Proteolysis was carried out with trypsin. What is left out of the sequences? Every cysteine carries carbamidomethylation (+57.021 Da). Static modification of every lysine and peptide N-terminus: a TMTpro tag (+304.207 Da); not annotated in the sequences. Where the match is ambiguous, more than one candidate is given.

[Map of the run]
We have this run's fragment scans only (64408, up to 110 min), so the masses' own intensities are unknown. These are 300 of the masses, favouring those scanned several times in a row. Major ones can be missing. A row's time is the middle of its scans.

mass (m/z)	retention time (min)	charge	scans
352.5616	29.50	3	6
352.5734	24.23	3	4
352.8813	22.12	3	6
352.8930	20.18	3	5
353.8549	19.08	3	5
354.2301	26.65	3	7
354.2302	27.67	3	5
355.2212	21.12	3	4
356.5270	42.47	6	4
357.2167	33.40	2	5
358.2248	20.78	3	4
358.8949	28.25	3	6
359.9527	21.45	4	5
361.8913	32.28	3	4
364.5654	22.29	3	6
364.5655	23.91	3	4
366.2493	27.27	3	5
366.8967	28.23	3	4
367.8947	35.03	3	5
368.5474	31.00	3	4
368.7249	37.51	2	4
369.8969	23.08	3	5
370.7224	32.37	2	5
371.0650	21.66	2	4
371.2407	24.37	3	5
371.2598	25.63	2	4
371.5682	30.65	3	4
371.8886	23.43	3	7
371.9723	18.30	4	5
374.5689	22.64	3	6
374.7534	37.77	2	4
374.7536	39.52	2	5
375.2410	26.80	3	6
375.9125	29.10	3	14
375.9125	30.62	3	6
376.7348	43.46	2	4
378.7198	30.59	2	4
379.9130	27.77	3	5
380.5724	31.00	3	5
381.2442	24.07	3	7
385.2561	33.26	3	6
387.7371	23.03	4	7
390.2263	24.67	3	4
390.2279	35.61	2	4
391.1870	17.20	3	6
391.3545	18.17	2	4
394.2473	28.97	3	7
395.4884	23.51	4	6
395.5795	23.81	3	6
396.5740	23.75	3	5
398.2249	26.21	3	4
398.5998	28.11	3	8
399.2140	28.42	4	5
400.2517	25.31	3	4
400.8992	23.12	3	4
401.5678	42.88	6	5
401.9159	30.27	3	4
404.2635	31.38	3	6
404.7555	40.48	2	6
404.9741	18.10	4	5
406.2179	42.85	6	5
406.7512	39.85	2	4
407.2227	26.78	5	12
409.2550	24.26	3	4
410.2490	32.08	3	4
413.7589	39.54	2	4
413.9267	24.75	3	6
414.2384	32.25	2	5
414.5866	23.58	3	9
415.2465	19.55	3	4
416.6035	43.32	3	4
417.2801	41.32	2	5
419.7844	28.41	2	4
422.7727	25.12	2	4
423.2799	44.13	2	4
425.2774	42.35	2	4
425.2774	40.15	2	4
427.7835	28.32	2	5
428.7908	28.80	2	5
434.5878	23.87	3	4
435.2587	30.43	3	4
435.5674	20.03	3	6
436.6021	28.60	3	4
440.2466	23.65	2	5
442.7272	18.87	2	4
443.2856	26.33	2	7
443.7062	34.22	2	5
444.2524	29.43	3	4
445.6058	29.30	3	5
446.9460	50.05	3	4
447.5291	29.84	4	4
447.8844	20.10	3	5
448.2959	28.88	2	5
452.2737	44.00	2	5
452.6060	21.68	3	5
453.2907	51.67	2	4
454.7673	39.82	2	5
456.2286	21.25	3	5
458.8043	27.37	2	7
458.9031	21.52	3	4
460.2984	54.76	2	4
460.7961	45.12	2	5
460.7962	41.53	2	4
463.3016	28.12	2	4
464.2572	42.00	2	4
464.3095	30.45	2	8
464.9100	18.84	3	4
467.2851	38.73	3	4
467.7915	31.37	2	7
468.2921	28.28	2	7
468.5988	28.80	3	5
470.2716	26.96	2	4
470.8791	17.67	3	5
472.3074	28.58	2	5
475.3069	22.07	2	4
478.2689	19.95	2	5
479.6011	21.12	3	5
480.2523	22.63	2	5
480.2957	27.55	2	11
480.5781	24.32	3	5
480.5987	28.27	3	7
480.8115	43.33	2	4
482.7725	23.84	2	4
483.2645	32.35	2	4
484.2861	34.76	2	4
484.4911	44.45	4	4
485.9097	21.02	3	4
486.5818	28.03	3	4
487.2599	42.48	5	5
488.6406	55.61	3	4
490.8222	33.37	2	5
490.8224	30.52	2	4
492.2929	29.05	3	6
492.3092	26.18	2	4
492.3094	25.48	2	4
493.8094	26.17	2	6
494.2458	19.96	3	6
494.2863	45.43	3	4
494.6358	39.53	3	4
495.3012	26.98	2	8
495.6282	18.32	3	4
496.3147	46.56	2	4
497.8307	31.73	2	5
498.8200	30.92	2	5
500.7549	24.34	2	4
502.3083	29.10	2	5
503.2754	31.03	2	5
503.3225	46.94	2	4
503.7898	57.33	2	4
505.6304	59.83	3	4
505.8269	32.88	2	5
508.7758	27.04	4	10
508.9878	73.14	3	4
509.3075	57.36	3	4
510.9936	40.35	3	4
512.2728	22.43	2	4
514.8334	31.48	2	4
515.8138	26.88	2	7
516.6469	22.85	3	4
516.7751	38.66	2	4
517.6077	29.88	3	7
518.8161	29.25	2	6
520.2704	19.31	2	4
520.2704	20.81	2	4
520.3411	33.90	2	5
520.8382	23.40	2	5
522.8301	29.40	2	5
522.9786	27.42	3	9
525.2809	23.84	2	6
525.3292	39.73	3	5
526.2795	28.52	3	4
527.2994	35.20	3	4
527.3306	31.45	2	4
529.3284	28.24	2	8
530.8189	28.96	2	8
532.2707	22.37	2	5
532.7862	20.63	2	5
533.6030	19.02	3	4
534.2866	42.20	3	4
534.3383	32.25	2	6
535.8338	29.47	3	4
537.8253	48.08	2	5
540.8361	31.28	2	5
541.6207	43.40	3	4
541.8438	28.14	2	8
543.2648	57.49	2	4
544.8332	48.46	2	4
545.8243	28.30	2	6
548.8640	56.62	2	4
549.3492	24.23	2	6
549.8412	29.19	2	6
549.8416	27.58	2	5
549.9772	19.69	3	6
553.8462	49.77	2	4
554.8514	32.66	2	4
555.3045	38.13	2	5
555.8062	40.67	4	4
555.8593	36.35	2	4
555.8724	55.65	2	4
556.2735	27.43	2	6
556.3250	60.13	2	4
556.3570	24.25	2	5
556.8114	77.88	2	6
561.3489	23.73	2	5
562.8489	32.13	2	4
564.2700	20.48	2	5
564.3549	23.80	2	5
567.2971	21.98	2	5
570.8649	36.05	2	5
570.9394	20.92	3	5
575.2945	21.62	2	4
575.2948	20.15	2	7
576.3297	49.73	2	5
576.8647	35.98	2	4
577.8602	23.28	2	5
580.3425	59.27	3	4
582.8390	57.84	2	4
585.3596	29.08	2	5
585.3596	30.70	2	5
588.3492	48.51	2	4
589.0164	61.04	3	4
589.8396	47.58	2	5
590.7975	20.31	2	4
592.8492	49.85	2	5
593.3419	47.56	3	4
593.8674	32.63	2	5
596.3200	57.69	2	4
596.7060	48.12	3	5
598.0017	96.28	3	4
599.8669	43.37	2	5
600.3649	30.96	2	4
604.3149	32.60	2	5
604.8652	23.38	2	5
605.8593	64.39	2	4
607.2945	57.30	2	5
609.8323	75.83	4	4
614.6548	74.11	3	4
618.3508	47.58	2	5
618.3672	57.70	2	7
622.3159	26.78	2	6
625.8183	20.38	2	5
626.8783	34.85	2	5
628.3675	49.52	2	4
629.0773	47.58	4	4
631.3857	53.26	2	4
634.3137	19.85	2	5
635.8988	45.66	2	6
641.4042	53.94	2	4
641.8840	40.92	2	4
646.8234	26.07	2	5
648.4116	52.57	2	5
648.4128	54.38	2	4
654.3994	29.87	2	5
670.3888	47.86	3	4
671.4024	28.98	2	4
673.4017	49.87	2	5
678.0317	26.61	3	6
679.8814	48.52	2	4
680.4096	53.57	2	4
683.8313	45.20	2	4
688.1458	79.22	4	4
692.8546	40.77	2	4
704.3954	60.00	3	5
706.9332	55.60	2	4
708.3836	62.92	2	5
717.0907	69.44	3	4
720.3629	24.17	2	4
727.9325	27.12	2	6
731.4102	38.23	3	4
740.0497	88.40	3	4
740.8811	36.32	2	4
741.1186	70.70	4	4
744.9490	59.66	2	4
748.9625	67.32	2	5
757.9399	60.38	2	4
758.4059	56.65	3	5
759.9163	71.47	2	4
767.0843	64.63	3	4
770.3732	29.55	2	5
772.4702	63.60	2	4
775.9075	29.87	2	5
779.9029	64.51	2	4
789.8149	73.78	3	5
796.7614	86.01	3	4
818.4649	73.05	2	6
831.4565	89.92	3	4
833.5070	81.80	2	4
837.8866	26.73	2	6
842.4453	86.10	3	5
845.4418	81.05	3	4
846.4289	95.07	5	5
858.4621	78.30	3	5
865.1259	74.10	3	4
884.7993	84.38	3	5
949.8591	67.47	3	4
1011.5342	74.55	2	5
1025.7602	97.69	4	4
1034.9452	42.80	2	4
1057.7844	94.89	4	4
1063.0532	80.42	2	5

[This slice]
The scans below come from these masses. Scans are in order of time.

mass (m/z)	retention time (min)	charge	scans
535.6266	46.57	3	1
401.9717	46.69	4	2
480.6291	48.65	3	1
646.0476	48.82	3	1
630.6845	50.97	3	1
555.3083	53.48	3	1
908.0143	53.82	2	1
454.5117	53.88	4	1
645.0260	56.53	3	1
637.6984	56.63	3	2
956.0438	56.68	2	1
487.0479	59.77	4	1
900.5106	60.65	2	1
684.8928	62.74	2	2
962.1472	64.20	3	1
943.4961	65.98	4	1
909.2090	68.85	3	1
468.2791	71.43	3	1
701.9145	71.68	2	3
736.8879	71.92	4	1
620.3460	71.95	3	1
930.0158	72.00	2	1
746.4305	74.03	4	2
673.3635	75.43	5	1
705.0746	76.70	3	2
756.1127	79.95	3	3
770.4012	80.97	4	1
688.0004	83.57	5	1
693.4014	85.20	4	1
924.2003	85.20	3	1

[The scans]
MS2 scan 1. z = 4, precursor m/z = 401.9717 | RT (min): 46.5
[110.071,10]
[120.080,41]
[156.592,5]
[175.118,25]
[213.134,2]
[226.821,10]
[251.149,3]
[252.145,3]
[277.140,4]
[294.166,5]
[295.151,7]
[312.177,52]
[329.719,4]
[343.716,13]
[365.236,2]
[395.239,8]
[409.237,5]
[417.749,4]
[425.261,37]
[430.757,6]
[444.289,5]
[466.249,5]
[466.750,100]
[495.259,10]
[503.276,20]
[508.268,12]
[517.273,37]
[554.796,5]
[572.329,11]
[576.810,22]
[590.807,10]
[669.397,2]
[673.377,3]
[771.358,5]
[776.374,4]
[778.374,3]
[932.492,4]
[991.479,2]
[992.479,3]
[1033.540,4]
Assignment: RPQMDTFIHR
Confidence in the match: confident, 99%
Peaks accounted for: 175.118 y1; 312.177 y2; 156.592 y2(2+); 425.261 y3; 213.134 y3(2+); 572.329 y4; 673.377 y5; 343.716 b3(2+); 409.237 b4(2+); 932.492 b5; 466.750 b5(2+); 1033.540 b6; 517.273 b6(2+); 590.807 b7(2+); 294.166 y2-H2O; 295.151 y2-NH3; 669.397 b3-NH3; 508.268 b6-H2O(2+); 251.149 IH internal; 110.071 immonium H; 120.080 immonium F

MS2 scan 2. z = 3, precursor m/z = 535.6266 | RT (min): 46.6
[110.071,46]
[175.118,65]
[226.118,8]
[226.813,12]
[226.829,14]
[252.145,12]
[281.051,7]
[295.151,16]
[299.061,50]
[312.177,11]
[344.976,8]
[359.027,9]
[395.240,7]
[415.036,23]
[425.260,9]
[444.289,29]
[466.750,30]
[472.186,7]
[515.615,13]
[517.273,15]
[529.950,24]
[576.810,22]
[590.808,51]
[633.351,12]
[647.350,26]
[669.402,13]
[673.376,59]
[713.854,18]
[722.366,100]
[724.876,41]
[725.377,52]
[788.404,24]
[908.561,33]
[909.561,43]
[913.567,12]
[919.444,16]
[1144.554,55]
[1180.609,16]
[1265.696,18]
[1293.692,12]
Same neutral mass as scan 1, in a different charge state and at about the same time. Recurring here: that scan's b5(2+), b6(2+), b7(2+), y1, y2, y3 and y5.
Assignment: RPQMDTFIHR
Confidence in the match: confident, 99%
Peaks accounted for: 175.118 y1; 312.177 y2; 425.260 y3; 673.376 y5; 788.404 y6; 919.444 y7; 1144.554 y9; 466.750 b5(2+); 517.273 b6(2+); 1180.609 b7; 590.808 b7(2+); 1293.692 b8; 647.350 b8(2+); 295.151 y2-NH3; 669.402 b3-NH3; 1265.696 a8; 529.950 prec-NH3(3+); 226.118 PQ internal; 472.186 PQMD internal; 110.071 immonium H

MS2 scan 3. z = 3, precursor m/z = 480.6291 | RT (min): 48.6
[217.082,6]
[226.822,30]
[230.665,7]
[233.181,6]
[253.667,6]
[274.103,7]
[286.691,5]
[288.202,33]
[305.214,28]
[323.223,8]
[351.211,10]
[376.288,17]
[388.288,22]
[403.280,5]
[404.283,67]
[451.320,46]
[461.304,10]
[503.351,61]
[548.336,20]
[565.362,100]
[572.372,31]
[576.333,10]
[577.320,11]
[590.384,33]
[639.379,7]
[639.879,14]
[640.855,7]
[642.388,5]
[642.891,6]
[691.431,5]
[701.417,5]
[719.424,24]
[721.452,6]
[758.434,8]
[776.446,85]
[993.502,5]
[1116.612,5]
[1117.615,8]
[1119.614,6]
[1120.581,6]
Assignment: VVSEGVNK
Confidence in the match: confident, 99%
Peaks accounted for: 451.320 y1; 565.362 y2; 721.452 y4; 404.283 b1; 503.351 b2; 590.384 b3; 719.424 b4; 776.446 b5; 548.336 y2-NH3; 572.372 b3-H2O; 701.417 b4-H2O; 758.434 b5-H2O; 376.288 a1; 691.431 a4; 217.082 SE internal; 274.103 SEG internal; 305.214 intact tag

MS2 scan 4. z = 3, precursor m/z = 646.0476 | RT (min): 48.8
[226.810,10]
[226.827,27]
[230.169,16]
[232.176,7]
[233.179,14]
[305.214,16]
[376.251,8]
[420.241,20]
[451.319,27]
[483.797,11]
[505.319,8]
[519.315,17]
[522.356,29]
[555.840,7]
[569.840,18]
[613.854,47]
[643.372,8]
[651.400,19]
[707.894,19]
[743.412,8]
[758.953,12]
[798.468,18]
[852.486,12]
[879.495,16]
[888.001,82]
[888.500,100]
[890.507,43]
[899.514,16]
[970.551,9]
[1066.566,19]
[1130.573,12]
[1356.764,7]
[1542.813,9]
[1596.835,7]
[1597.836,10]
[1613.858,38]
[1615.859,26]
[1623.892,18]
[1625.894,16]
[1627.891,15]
Assignment: DKNATFEAK
Confidence in the match: confident, 99%
Peaks accounted for: 451.319 y1; 522.356 y2; 651.400 y3; 798.468 y4; 899.514 y5; 970.551 y6; 758.953 y8(2+); 420.241 b1; 483.797 b3(2+); 519.315 b4(2+); 569.840 b5(2+); 643.372 b6(2+); 707.894 b7(2+); 743.412 b8(2+); 305.214 intact tag

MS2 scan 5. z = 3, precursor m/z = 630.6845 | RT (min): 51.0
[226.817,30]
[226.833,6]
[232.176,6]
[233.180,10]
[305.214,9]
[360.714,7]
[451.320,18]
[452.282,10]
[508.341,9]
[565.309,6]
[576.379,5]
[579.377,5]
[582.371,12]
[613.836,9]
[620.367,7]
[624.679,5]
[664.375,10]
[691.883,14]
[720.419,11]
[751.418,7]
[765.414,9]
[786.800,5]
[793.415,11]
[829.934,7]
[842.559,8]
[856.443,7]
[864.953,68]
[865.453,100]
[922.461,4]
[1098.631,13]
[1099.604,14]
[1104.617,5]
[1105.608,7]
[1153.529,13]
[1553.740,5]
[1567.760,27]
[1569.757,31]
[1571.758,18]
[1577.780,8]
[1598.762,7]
Assignment: KACEEVGFVSR
Confidence in the match: fairly confident, 90%
Peaks accounted for: 565.309 y5; 664.375 y6; 793.415 y7; 922.461 y8; 1153.529 y10; 613.836 b5(2+); 691.883 b7(2+); 765.414 b8(2+); 624.679 prec-H2O(3+); 305.214 intact tag

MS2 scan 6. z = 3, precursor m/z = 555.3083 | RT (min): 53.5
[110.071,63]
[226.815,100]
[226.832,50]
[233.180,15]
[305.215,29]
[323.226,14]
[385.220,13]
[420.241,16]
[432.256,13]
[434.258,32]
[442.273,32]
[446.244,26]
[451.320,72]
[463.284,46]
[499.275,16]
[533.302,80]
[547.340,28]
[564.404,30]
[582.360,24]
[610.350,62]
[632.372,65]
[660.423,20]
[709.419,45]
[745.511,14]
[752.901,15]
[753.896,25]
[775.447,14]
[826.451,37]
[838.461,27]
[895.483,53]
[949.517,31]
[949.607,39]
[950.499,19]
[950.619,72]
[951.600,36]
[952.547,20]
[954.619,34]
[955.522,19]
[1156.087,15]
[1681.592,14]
Assignment: GTFVEGHVTLGSR
Confidence in the match: confident, 99%
Peaks accounted for: 432.256 y4; 533.302 y5; 632.372 y6; 385.220 y7(2+); 826.451 y8; 463.284 b2; 610.350 b3; 709.419 b4; 838.461 b5; 895.483 b6; 582.360 a3; 110.071 immonium H; 305.215 intact tag

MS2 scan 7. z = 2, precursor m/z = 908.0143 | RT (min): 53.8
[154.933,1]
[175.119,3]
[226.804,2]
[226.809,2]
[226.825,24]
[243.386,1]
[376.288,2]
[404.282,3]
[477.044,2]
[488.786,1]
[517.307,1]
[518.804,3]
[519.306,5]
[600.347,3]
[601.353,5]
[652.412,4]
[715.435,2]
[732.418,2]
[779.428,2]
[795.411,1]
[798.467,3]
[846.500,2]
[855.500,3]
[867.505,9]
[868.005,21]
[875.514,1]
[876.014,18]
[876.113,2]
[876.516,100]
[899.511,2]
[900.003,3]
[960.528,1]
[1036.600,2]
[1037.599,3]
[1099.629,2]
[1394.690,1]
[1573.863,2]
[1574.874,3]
Assignment: VM[Oxidation]IDNNRPPAVLR
Confidence in the match: fairly confident, 90%
Peaks accounted for: 175.119 y1; 652.412 y6; 1036.600 y9; 518.804 y9(2+); 404.282 b1; 779.428 b4; 715.435 b4-CH4SO; 376.288 a1; 876.014 prec-CH4SO(2+)

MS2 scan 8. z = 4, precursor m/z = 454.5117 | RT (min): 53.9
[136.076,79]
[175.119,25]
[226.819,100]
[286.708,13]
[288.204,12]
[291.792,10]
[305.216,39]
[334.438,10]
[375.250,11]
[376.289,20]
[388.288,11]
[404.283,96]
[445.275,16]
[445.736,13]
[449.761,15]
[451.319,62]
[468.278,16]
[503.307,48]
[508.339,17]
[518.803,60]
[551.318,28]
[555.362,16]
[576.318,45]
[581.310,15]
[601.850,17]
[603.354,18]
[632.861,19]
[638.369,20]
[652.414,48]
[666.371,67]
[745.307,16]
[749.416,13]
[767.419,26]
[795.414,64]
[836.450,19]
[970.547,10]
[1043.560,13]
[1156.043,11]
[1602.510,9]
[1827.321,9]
Same neutral mass as scan 7, at another charge and at about the same time. Recurring here: that scan's b1, y1, y6 and y9(2+).
Assignment: VM[Oxidation]IDNNRPPAVLR
Confidence in the match: confident, 99%
Peaks accounted for: 175.119 y1; 288.204 y2; 555.362 y5; 652.414 y6; 518.803 y9(2+); 576.318 y10(2+); 632.861 y11(2+); 404.283 b1; 551.318 b2; 376.289 a1; 305.216 intact tag

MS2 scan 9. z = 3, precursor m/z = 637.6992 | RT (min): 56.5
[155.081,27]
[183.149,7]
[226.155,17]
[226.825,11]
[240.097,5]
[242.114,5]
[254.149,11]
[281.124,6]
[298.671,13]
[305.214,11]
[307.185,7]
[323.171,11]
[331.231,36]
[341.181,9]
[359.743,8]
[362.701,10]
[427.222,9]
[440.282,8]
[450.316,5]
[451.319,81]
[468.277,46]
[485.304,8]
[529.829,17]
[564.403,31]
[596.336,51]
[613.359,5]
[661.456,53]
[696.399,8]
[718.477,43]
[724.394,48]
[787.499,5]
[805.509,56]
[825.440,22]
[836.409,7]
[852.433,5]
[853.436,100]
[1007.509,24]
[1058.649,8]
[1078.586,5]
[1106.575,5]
Assignment: YQQEPGVSGPLK
Confidence in the match: confident, 99%
Peaks accounted for: 451.319 y1; 564.403 y2; 661.456 y3; 331.231 y3(2+); 718.477 y4; 359.743 y4(2+); 805.509 y5; 1058.649 y8; 529.829 y8(2+); 468.277 b1; 596.336 b2; 724.394 b3; 853.436 b4; 1007.509 b6; 1106.575 b7; 787.499 y5-H2O; 836.409 b4-NH3; 440.282 a1; 696.399 a3; 825.440 a4; 1078.586 a7; 155.081 PG internal; 242.114 SGP internal; 254.149 PGV internal; 341.181 PGVS internal; 305.214 intact tag

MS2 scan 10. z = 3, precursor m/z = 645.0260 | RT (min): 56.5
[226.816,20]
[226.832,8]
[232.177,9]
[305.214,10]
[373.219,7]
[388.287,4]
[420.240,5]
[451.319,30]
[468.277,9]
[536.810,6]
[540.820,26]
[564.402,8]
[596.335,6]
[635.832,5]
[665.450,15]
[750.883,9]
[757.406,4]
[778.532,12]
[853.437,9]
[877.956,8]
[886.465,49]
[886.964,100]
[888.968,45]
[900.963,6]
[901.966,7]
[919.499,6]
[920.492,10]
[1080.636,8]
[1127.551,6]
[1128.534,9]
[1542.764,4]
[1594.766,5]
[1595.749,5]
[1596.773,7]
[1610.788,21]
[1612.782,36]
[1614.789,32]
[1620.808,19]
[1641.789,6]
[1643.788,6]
Assignment: unassigned

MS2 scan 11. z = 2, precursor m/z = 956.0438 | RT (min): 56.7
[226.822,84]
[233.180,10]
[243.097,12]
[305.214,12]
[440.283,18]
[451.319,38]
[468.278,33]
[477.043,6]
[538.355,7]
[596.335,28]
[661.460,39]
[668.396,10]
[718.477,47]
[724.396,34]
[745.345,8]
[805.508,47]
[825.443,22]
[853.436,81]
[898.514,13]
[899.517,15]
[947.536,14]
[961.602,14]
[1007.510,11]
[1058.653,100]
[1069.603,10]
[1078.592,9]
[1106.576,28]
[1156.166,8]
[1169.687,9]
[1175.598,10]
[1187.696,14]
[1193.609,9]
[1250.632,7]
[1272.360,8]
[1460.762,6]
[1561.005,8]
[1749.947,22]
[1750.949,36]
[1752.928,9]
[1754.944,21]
The same neutral mass as scan 9, at another charge and at about the same time. Recurring here: scan 9's b4, b6, b7, y1, y3, y4, y5 and y8.
Assignment: YQQEPGVSGPLK
Confidence in the match: confident, 99%
Peaks accounted for: 451.319 y1; 661.460 y3; 718.477 y4; 805.508 y5; 961.602 y7; 1058.653 y8; 1187.696 y9; 468.278 b1; 596.335 b2; 724.396 b3; 853.436 b4; 1007.510 b6; 1106.576 b7; 1193.609 b8; 1250.632 b9; 1460.762 b11; 1169.687 y9-H2O; 1175.598 b8-H2O; 440.283 a1; 825.443 a4; 947.536 prec-NH3(2+); 305.214 intact tag

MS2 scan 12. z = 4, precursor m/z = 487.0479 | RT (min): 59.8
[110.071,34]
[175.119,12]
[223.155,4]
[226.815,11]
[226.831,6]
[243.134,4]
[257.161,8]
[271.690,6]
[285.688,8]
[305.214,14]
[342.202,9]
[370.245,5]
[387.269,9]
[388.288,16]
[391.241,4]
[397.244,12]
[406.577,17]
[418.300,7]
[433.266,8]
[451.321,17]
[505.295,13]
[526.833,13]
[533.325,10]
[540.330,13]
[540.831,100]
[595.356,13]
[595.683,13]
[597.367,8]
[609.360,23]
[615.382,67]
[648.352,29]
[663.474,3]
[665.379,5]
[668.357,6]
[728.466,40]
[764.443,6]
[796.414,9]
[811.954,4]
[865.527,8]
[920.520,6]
Assignment: IN[Deamidated]DKHIEVIVR
Confidence in the match: confident, 99%
Peaks accounted for: 175.119 y1; 387.269 y3; 615.382 y5; 728.466 y6; 865.527 y7; 433.266 y7(2+); 764.443 y10(2+); 418.300 b1; 533.325 b2; 648.352 b3; 540.831 b4(2+); 609.360 b5(2+); 406.577 b5(3+); 257.161 y2-NH3; 370.245 y3-NH3; 597.367 y5-H2O; 243.134 IE internal; 342.202 IEV internal; 110.071 immonium H; 305.214 intact tag

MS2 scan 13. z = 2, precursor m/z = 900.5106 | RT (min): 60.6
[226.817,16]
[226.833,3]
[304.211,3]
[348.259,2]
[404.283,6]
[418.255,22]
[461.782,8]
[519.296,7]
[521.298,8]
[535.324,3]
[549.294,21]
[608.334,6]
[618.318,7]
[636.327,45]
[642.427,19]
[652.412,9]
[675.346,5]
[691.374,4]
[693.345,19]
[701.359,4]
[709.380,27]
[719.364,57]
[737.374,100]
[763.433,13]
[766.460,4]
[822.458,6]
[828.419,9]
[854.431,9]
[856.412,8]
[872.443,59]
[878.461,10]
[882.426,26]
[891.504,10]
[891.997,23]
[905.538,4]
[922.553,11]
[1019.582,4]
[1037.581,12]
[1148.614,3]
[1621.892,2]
Assignment: VMIDN[Deamidated]NRPPAVLR
Confidence in the match: leaning, 65%
Peaks accounted for: 652.412 y6; 922.553 y8; 461.782 y8(2+); 1037.581 y9; 519.296 y9(2+); 404.283 b1; 535.324 b2; 763.433 b4; 878.461 b5; 1148.614 b7; 905.538 y8-NH3; 891.504 prec-H2O(2+); 891.997 prec-NH3(2+)

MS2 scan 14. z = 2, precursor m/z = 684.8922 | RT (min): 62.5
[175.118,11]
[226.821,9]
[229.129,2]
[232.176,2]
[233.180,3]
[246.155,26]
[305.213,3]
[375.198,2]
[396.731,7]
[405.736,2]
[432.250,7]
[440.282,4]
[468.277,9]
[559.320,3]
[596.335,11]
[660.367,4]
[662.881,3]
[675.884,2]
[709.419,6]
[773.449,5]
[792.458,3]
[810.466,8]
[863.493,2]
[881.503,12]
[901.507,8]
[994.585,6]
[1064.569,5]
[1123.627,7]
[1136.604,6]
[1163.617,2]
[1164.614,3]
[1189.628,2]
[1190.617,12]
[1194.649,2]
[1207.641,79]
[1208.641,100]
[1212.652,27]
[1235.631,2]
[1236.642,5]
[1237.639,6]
Assignment: YQLTALEAR
Confidence in the match: confident, 99%
Peaks accounted for: 175.118 y1; 246.155 y2; 375.198 y3; 559.320 y5; 660.367 y6; 773.449 y7; 901.507 y8; 468.277 b1; 596.335 b2; 709.419 b3; 810.466 b4; 881.503 b5; 994.585 b6; 1123.627 b7; 229.129 y2-NH3; 792.458 b4-H2O; 863.493 b5-H2O; 440.282 a1; 675.884 prec-H2O(2+); 305.213 intact tag

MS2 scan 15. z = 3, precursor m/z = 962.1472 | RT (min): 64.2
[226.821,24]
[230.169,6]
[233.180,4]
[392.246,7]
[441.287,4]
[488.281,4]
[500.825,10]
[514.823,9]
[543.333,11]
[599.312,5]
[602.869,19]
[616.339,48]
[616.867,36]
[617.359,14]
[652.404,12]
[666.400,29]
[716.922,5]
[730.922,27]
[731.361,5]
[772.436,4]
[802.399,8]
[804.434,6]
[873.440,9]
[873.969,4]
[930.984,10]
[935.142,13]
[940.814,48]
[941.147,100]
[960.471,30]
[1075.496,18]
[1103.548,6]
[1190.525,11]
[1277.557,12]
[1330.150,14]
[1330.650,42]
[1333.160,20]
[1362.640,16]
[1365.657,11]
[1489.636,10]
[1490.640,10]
Assignment: SKGFGFVEM[Oxidation]SDDSAADQAIER
Confidence in the match: confident, 99%
Peaks accounted for: 488.281 y4; 616.339 y5; 731.361 y6; 802.399 y7; 873.440 y8; 960.471 y9; 1075.496 y10; 1190.525 y11; 1277.557 y12; 392.246 b1; 441.287 b3(2+); 514.823 b4(2+); 543.333 b5(2+); 616.867 b6(2+); 666.400 b7(2+); 730.922 b8(2+); 804.434 b9(2+); 599.312 y5-NH3; 1489.636 y14-CH4SO; 940.814 prec-CH4SO(3+); 941.147 prec-CH4SO(3+) 13C; 1490.640 y14-CH4SO 13C

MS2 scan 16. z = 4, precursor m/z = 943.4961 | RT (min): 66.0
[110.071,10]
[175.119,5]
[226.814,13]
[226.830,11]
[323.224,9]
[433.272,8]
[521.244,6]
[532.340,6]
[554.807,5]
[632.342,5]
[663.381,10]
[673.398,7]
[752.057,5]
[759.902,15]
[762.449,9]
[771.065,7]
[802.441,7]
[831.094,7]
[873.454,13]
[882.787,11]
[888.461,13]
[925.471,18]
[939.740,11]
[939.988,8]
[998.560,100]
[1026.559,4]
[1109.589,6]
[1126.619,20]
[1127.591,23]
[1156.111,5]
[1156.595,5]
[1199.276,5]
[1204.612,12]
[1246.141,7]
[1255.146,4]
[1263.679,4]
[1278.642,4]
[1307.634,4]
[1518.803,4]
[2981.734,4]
Assignment: QRQVM[Oxidation]VYTHDSIGLGEDGPTHQPVEQVASLR isolated at M+3
Confidence in the match: leaning, 80%
Alternative assignments: QRQVMVYTH[Oxidation]DSIGLGEDGPTHQPVEQVASLR isolated at M+3 (doubtful, 5%)
The doubt is over which residue is modified.
Peaks accounted for, assuming the first: 175.119 y1; 673.398 y6; 802.441 y7; 998.560 y9; 1126.619 y10; 1263.679 y11; 632.342 y11(2+); 1518.803 y14; 759.902 y14(2+); 433.272 b1; 1109.589 y10-NH3; 554.807 y10-H2O(2+); 110.071 immonium H

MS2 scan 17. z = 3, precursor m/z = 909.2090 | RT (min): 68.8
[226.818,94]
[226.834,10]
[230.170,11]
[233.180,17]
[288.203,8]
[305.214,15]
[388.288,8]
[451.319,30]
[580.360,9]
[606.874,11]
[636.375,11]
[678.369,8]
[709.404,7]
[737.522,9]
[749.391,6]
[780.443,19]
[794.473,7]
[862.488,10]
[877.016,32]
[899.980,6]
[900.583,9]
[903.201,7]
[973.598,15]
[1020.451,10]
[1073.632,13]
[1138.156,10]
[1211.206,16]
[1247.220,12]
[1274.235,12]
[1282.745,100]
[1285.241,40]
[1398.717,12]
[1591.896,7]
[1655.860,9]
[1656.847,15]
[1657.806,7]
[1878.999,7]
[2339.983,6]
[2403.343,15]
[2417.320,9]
Assignment: KYIEEIEKAEEK
Confidence in the match: confident, 99%
Peaks accounted for: 451.319 y1; 580.360 y2; 709.404 y3; 780.443 y4; 606.874 y5(2+); 737.522 b1; 900.583 b2; 636.375 b5(2+); 973.598 b8(2+); 1073.632 b10(2+); 1138.156 b11(2+); 903.201 prec-H2O(3+); 305.214 intact tag

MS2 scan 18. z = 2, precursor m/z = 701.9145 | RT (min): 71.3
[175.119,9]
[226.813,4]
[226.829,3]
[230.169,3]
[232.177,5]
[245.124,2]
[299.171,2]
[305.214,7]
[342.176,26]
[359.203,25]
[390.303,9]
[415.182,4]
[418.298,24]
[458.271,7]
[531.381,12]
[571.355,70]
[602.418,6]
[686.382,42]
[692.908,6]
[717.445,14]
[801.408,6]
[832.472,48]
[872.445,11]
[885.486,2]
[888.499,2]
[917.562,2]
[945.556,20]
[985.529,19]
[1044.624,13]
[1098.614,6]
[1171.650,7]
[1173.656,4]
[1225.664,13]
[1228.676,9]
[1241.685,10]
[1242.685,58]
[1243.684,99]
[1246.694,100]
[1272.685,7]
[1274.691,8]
Assignment: LLADDIVPSR
Confidence in the match: confident, 99%
Peaks accounted for: 175.119 y1; 359.203 y3; 458.271 y4; 571.355 y5; 686.382 y6; 801.408 y7; 872.445 y8; 985.529 y9; 418.298 b1; 531.381 b2; 602.418 b3; 717.445 b4; 832.472 b5; 945.556 b6; 1044.624 b7; 245.124 y2-NH3; 342.176 y3-NH3; 390.303 a1; 917.562 a6; 692.908 prec-H2O(2+); 415.182 LADD internal; 305.214 intact tag

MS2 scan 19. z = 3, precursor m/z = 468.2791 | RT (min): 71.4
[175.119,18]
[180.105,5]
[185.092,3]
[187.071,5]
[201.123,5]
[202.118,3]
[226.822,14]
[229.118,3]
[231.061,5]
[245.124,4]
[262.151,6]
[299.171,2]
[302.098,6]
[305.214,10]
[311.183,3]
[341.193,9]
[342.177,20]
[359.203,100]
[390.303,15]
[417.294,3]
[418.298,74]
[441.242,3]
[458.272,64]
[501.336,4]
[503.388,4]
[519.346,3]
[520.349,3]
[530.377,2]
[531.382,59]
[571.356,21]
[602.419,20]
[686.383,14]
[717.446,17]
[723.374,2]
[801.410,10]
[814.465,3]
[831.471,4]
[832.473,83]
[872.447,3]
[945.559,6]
The same neutral mass as scan 18, at another charge and at about the same time. Recurring here: scan 18's b6, y1, y3, y4, y5, y6, y7 and y8.
Assignment: LLADDIVPSR
Confidence in the match: confident, 99%
Peaks accounted for: 175.119 y1; 262.151 y2; 359.203 y3; 180.105 y3(2+); 458.272 y4; 571.356 y5; 686.383 y6; 801.410 y7; 872.447 y8; 418.298 b1; 531.382 b2; 602.419 b3; 717.446 b4; 832.473 b5; 945.559 b6; 245.124 y2-NH3; 341.193 y3-H2O; 342.177 y3-NH3; 441.242 y4-NH3; 814.465 b5-H2O; 390.303 a1; 503.388 a2; 185.092 PS internal; 187.071 AD internal; 201.123 DI-CO internal; 229.118 DI internal; 231.061 DD internal; 302.098 ADD internal; 305.214 intact tag

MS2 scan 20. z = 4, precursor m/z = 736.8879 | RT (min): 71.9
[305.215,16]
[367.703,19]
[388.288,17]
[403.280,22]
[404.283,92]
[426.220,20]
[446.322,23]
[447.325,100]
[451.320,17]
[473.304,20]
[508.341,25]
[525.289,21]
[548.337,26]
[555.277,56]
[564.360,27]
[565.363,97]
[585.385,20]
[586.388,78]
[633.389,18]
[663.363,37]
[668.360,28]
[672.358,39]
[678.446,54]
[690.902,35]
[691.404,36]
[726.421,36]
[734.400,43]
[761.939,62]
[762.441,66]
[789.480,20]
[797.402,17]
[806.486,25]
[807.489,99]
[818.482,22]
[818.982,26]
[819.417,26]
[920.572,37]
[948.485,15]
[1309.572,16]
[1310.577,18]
Assignment: AASEAVKDAALSCDQFFVNHR
Confidence in the match: confident, 99%
Peaks accounted for: 426.220 y3; 525.289 y4; 672.358 y5; 1309.572 y10; 663.363 b4; 734.400 b5; 633.389 b7(2+); 690.902 b8(2+); 726.421 b9(2+); 761.939 b10(2+); 818.482 b11(2+); 305.215 intact tag; 691.404 b8(2+) 13C; 762.441 b10(2+) 13C; 818.982 b11(2+) 13C; 1310.577 y10 13C

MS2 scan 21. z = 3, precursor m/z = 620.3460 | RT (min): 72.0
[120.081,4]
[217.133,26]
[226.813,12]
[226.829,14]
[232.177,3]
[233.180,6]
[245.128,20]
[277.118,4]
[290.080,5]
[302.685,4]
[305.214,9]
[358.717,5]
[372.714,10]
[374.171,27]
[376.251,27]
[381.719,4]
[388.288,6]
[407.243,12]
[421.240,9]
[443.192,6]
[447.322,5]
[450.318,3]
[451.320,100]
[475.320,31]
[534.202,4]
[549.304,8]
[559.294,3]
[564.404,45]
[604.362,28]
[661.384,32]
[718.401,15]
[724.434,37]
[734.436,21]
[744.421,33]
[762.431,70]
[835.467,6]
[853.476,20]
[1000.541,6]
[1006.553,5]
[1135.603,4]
Assignment: AVEGTPFECLK
Confidence in the match: confident, 99%
Peaks accounted for: 451.320 y1; 564.404 y2; 724.434 y3; 853.476 y4; 1000.541 y5; 549.304 y6(2+); 376.251 b1; 475.320 b2; 604.362 b3; 661.384 b4; 762.431 b5; 1006.553 b7; 1135.603 b8; 835.467 y4-H2O; 744.421 b5-H2O; 447.322 a2; 734.436 a5; 217.133 PF-CO internal; 245.128 PF internal; 277.118 FE internal; 290.080 EC internal; 374.171 PFE internal; 534.202 PFEC internal; 120.081 immonium F; 305.214 intact tag

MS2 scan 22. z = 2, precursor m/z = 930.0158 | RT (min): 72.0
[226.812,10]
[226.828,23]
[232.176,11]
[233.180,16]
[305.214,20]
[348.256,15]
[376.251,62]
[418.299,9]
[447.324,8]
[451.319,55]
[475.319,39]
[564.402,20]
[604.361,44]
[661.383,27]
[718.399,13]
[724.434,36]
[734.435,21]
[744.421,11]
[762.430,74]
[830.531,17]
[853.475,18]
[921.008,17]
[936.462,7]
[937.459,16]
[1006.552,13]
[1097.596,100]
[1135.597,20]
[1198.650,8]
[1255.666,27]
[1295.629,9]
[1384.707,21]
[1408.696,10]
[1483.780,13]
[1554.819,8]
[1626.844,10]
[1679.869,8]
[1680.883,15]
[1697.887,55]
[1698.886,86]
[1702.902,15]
Same neutral mass as scan 21, at another charge and at about the same time. The peaks in common include scan 21's b4, b5, b7, b8, y1, y2, y3 and y4.
Assignment: AVEGTPFECLK
Confidence in the match: confident, 99%
Peaks accounted for: 451.319 y1; 564.402 y2; 724.434 y3; 853.475 y4; 1097.596 y6; 1198.650 y7; 1255.666 y8; 1384.707 y9; 1483.780 y10; 376.251 b1; 475.319 b2; 604.361 b3; 661.383 b4; 762.430 b5; 1006.552 b7; 1135.597 b8; 1295.629 b9; 1408.696 b10; 744.421 b5-H2O; 348.256 a1; 447.324 a2; 734.435 a5; 921.008 prec-H2O(2+); 305.214 intact tag

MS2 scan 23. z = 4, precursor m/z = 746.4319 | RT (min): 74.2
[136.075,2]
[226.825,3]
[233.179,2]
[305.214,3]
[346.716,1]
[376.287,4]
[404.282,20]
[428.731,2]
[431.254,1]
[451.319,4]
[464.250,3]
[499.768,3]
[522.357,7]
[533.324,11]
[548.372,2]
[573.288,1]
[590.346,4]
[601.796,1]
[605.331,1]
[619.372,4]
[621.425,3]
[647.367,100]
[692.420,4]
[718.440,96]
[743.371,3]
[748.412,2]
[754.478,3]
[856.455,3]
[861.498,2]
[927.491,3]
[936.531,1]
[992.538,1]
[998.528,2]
Assignment: VPPVGYVSEGQLEIDDKPK
Confidence in the match: tentative, 60%
Peaks accounted for: 451.319 y1; 548.372 y2; 404.282 b1; 754.478 b5; 376.287 a1; 136.075 immonium Y; 305.214 intact tag
Further peaks fit a co-eluting peptide: YGSMIAAM[Oxidation]GVEDAVAK (3+), giving 522.357 y2; 621.425 y3; 743.371 b4; 856.455 b5; 927.491 b6; 936.531 y6; 998.528 b7

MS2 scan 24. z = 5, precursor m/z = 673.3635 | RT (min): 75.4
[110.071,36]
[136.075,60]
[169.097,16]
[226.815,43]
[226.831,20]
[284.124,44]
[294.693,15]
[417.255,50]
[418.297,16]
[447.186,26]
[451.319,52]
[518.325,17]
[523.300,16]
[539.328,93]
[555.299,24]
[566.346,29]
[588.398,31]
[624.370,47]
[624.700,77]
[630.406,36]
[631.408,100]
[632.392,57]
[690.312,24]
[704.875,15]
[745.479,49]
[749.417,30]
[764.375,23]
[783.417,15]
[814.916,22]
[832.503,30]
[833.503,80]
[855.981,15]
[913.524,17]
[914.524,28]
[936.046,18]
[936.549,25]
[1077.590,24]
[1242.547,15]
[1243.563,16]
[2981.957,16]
Assignment: none found

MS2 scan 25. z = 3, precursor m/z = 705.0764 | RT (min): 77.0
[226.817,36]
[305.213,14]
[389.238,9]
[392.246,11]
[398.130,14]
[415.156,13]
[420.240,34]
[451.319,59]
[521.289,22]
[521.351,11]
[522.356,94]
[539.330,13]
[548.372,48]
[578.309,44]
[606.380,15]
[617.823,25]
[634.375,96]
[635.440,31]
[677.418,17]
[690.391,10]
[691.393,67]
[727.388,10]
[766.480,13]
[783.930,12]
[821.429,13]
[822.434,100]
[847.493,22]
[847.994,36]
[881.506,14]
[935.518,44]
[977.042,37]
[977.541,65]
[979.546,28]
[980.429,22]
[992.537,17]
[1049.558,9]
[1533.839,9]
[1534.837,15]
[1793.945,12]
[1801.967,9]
Assignment: N[Deamidated]GVSDRLELYLPK
Confidence in the match: doubtful, 30%
Peaks accounted for: 451.319 y1; 548.372 y2; 847.493 y12(2+); 420.240 b1; 392.246 a1; 305.213 intact tag; 847.994 y12(2+) 13C

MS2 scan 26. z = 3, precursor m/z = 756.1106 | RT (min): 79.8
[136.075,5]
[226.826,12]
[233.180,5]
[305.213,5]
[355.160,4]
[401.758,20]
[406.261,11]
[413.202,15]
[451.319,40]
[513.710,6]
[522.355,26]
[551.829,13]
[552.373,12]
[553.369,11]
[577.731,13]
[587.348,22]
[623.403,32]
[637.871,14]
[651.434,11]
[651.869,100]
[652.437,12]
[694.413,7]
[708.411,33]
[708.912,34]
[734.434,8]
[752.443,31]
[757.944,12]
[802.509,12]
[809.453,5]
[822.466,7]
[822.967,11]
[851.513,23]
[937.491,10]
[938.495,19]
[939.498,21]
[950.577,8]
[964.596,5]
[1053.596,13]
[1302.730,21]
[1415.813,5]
Assignment: RLIDQATAEIVETAK
Confidence in the match: confident, 99%
Peaks accounted for: 451.319 y1; 522.355 y2; 623.403 y3; 752.443 y4; 851.513 y5; 964.596 y6; 802.509 b4; 401.758 b4(2+); 551.829 b7(2+); 587.348 b8(2+); 1302.730 b9; 651.869 b9(2+); 1415.813 b10; 708.411 b10(2+); 757.944 b11(2+); 822.466 b12(2+); 734.434 y4-H2O; 305.213 intact tag; 708.912 b10(2+) 13C; 822.967 b12(2+) 13C

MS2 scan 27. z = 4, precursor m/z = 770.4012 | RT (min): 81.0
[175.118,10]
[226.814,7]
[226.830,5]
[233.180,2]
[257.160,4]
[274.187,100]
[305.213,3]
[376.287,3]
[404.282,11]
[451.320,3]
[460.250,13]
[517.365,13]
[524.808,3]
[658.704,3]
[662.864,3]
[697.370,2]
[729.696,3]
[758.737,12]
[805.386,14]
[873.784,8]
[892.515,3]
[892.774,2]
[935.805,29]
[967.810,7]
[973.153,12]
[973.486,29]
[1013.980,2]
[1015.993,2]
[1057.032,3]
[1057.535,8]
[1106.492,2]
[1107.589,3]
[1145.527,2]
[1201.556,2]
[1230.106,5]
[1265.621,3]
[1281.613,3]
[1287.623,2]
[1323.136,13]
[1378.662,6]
Assignment: VLPYDRFETDKWDVMDADVR
Confidence in the match: confident, 99%
Peaks accounted for: 175.118 y1; 274.187 y2; 460.250 y4; 805.386 y7; 1106.492 y9; 1015.993 y14(2+); 729.696 y15(3+); 1281.613 y18(2+); 404.282 b1; 517.365 b2; 892.515 b5; 524.808 b6(2+); 662.864 b8(2+); 758.737 b13(3+); 873.784 b16(3+); 935.805 b18(3+); 257.160 y2-NH3; 376.287 a1; 305.213 intact tag

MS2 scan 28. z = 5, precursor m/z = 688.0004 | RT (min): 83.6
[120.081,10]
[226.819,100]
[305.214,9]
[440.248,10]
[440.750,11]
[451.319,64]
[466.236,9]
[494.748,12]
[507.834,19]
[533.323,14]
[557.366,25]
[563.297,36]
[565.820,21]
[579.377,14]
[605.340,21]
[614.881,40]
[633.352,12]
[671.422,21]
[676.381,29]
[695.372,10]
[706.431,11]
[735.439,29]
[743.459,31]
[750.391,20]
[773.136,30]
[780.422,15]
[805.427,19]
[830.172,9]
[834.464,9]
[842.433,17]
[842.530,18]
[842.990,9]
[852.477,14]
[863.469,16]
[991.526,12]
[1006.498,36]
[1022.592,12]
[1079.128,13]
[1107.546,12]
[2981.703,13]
Assignment: EEIEGSGILSKDDIIDVMKK
Confidence in the match: confident, 99%
Peaks accounted for: 451.319 y1; 507.834 y3(2+); 557.366 y4(2+); 614.881 y5(2+); 671.422 y6(2+); 842.990 y9(2+); 706.431 y10(3+); 735.439 y11(3+); 773.136 y12(3+); 563.297 b2; 676.381 b3; 805.427 b4; 1006.498 b7; 991.526 b13(2+); 750.391 SKDD internal; 305.214 intact tag

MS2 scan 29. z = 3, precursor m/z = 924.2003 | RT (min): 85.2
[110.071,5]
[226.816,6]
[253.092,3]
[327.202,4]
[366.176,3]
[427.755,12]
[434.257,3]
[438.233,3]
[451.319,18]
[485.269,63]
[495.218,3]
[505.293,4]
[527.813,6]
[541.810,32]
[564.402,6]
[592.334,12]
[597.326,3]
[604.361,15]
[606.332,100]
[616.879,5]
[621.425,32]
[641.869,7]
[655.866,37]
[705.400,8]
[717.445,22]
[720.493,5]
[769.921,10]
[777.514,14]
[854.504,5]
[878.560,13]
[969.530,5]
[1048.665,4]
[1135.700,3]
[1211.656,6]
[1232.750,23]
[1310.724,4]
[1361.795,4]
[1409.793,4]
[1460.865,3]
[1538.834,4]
Assignment: EAVLHDLEVVEPSGLTGVGLK
Confidence in the match: confident, 99%
Peaks accounted for: 451.319 y1; 564.402 y2; 621.425 y3; 720.493 y4; 777.514 y5; 878.560 y6; 1048.665 y8; 1135.700 y9; 1232.750 y10; 616.879 y10(2+); 1361.795 y11; 1460.865 y12; 434.257 b1; 505.293 b2; 604.361 b3; 717.445 b4; 854.504 b5; 427.755 b5(2+); 969.530 b6; 485.269 b6(2+); 541.810 b7(2+); 1211.656 b8; 606.332 b8(2+); 1310.724 b9; 655.866 b9(2+); 1409.793 b10; 705.400 b10(2+); 1538.834 b11; 769.921 b11(2+); 597.326 b8-H2O(2+); 253.092 HD internal; 327.202 GVGL internal; 366.176 LHD internal; 495.218 HDLE internal; 110.071 immonium H

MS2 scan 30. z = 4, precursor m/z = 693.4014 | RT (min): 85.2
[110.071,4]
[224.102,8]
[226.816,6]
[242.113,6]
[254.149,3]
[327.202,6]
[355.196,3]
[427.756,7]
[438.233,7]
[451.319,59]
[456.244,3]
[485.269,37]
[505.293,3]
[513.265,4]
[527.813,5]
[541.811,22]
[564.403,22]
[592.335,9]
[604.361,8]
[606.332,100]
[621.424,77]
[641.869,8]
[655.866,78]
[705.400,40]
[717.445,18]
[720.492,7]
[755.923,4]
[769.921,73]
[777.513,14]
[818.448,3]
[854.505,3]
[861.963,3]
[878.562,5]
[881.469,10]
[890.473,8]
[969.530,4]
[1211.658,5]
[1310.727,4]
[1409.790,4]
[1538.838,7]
Same neutral mass as scan 29, in a different charge state and at about the same time. The peaks in common include that scan's b11, b11(2+), y1, y2, y3, y4, y5 and y6.
Assignment: EAVLHDLEVVEPSGLTGVGLK
Confidence in the match: confident, 99%
Peaks accounted for: 451.319 y1; 564.403 y2; 621.424 y3; 720.492 y4; 777.513 y5; 878.562 y6; 505.293 b2; 604.361 b3; 717.445 b4; 854.505 b5; 427.756 b5(2+); 969.530 b6; 485.269 b6(2+); 541.811 b7(2+); 1211.658 b8; 606.332 b8(2+); 1310.727 b9; 655.866 b9(2+); 1409.790 b10; 705.400 b10(2+); 1538.838 b11; 769.921 b11(2+); 818.448 b12(2+); 861.963 b13(2+); 890.473 b14(2+); 881.469 b14-H2O(2+); 224.102 PSG-H2O internal; 242.113 PSG internal; 327.202 GVGL internal; 355.196 PSGL internal; 456.244 PSGLT internal; 513.265 PSGLTG internal; 110.071 immonium H

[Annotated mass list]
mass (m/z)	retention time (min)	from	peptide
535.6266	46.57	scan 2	RPQMDTFIHR
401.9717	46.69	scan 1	RPQMDTFIHR
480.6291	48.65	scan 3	VVSEGVNK
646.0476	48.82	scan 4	DKNATFEAK
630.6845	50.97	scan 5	KACEEVGFVSR
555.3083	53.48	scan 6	GTFVEGHVTLGSR
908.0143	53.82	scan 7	VM[Oxidation]IDNNRPPAVLR
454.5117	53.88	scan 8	VM[Oxidation]IDNNRPPAVLR
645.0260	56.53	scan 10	unlabelled
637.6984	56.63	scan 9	YQQEPGVSGPLK
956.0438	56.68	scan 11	YQQEPGVSGPLK
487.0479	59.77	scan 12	IN[Deamidated]DKHIEVIVR
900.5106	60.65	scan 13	VMIDN[Deamidated]NRPPAVLR (uncertain)
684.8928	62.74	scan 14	YQLTALEAR
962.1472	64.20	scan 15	SKGFGFVEM[Oxidation]SDDSAADQAIER
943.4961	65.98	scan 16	QRQVM[Oxidation]VYTHDSIGLGEDGPTHQPVEQVASLR isolated at M+3 (site uncertain)
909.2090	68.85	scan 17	KYIEEIEKAEEK
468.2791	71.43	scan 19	LLADDIVPSR
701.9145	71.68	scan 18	LLADDIVPSR
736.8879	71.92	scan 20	AASEAVKDAALSCDQFFVNHR
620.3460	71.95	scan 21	AVEGTPFECLK
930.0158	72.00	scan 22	AVEGTPFECLK
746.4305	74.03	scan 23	VPPVGYVSEGQLEIDDKPK (uncertain)
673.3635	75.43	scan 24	unlabelled
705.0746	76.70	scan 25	N[Deamidated]GVSDRLELYLPK (only a guess)
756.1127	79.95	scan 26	RLIDQATAEIVETAK
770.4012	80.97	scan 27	VLPYDRFETDKWDVMDADVR
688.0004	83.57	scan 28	EEIEGSGILSKDDIIDVMKK
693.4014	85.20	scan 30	EAVLHDLEVVEPSGLTGVGLK
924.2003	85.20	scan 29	EAVLHDLEVVEPSGLTGVGLK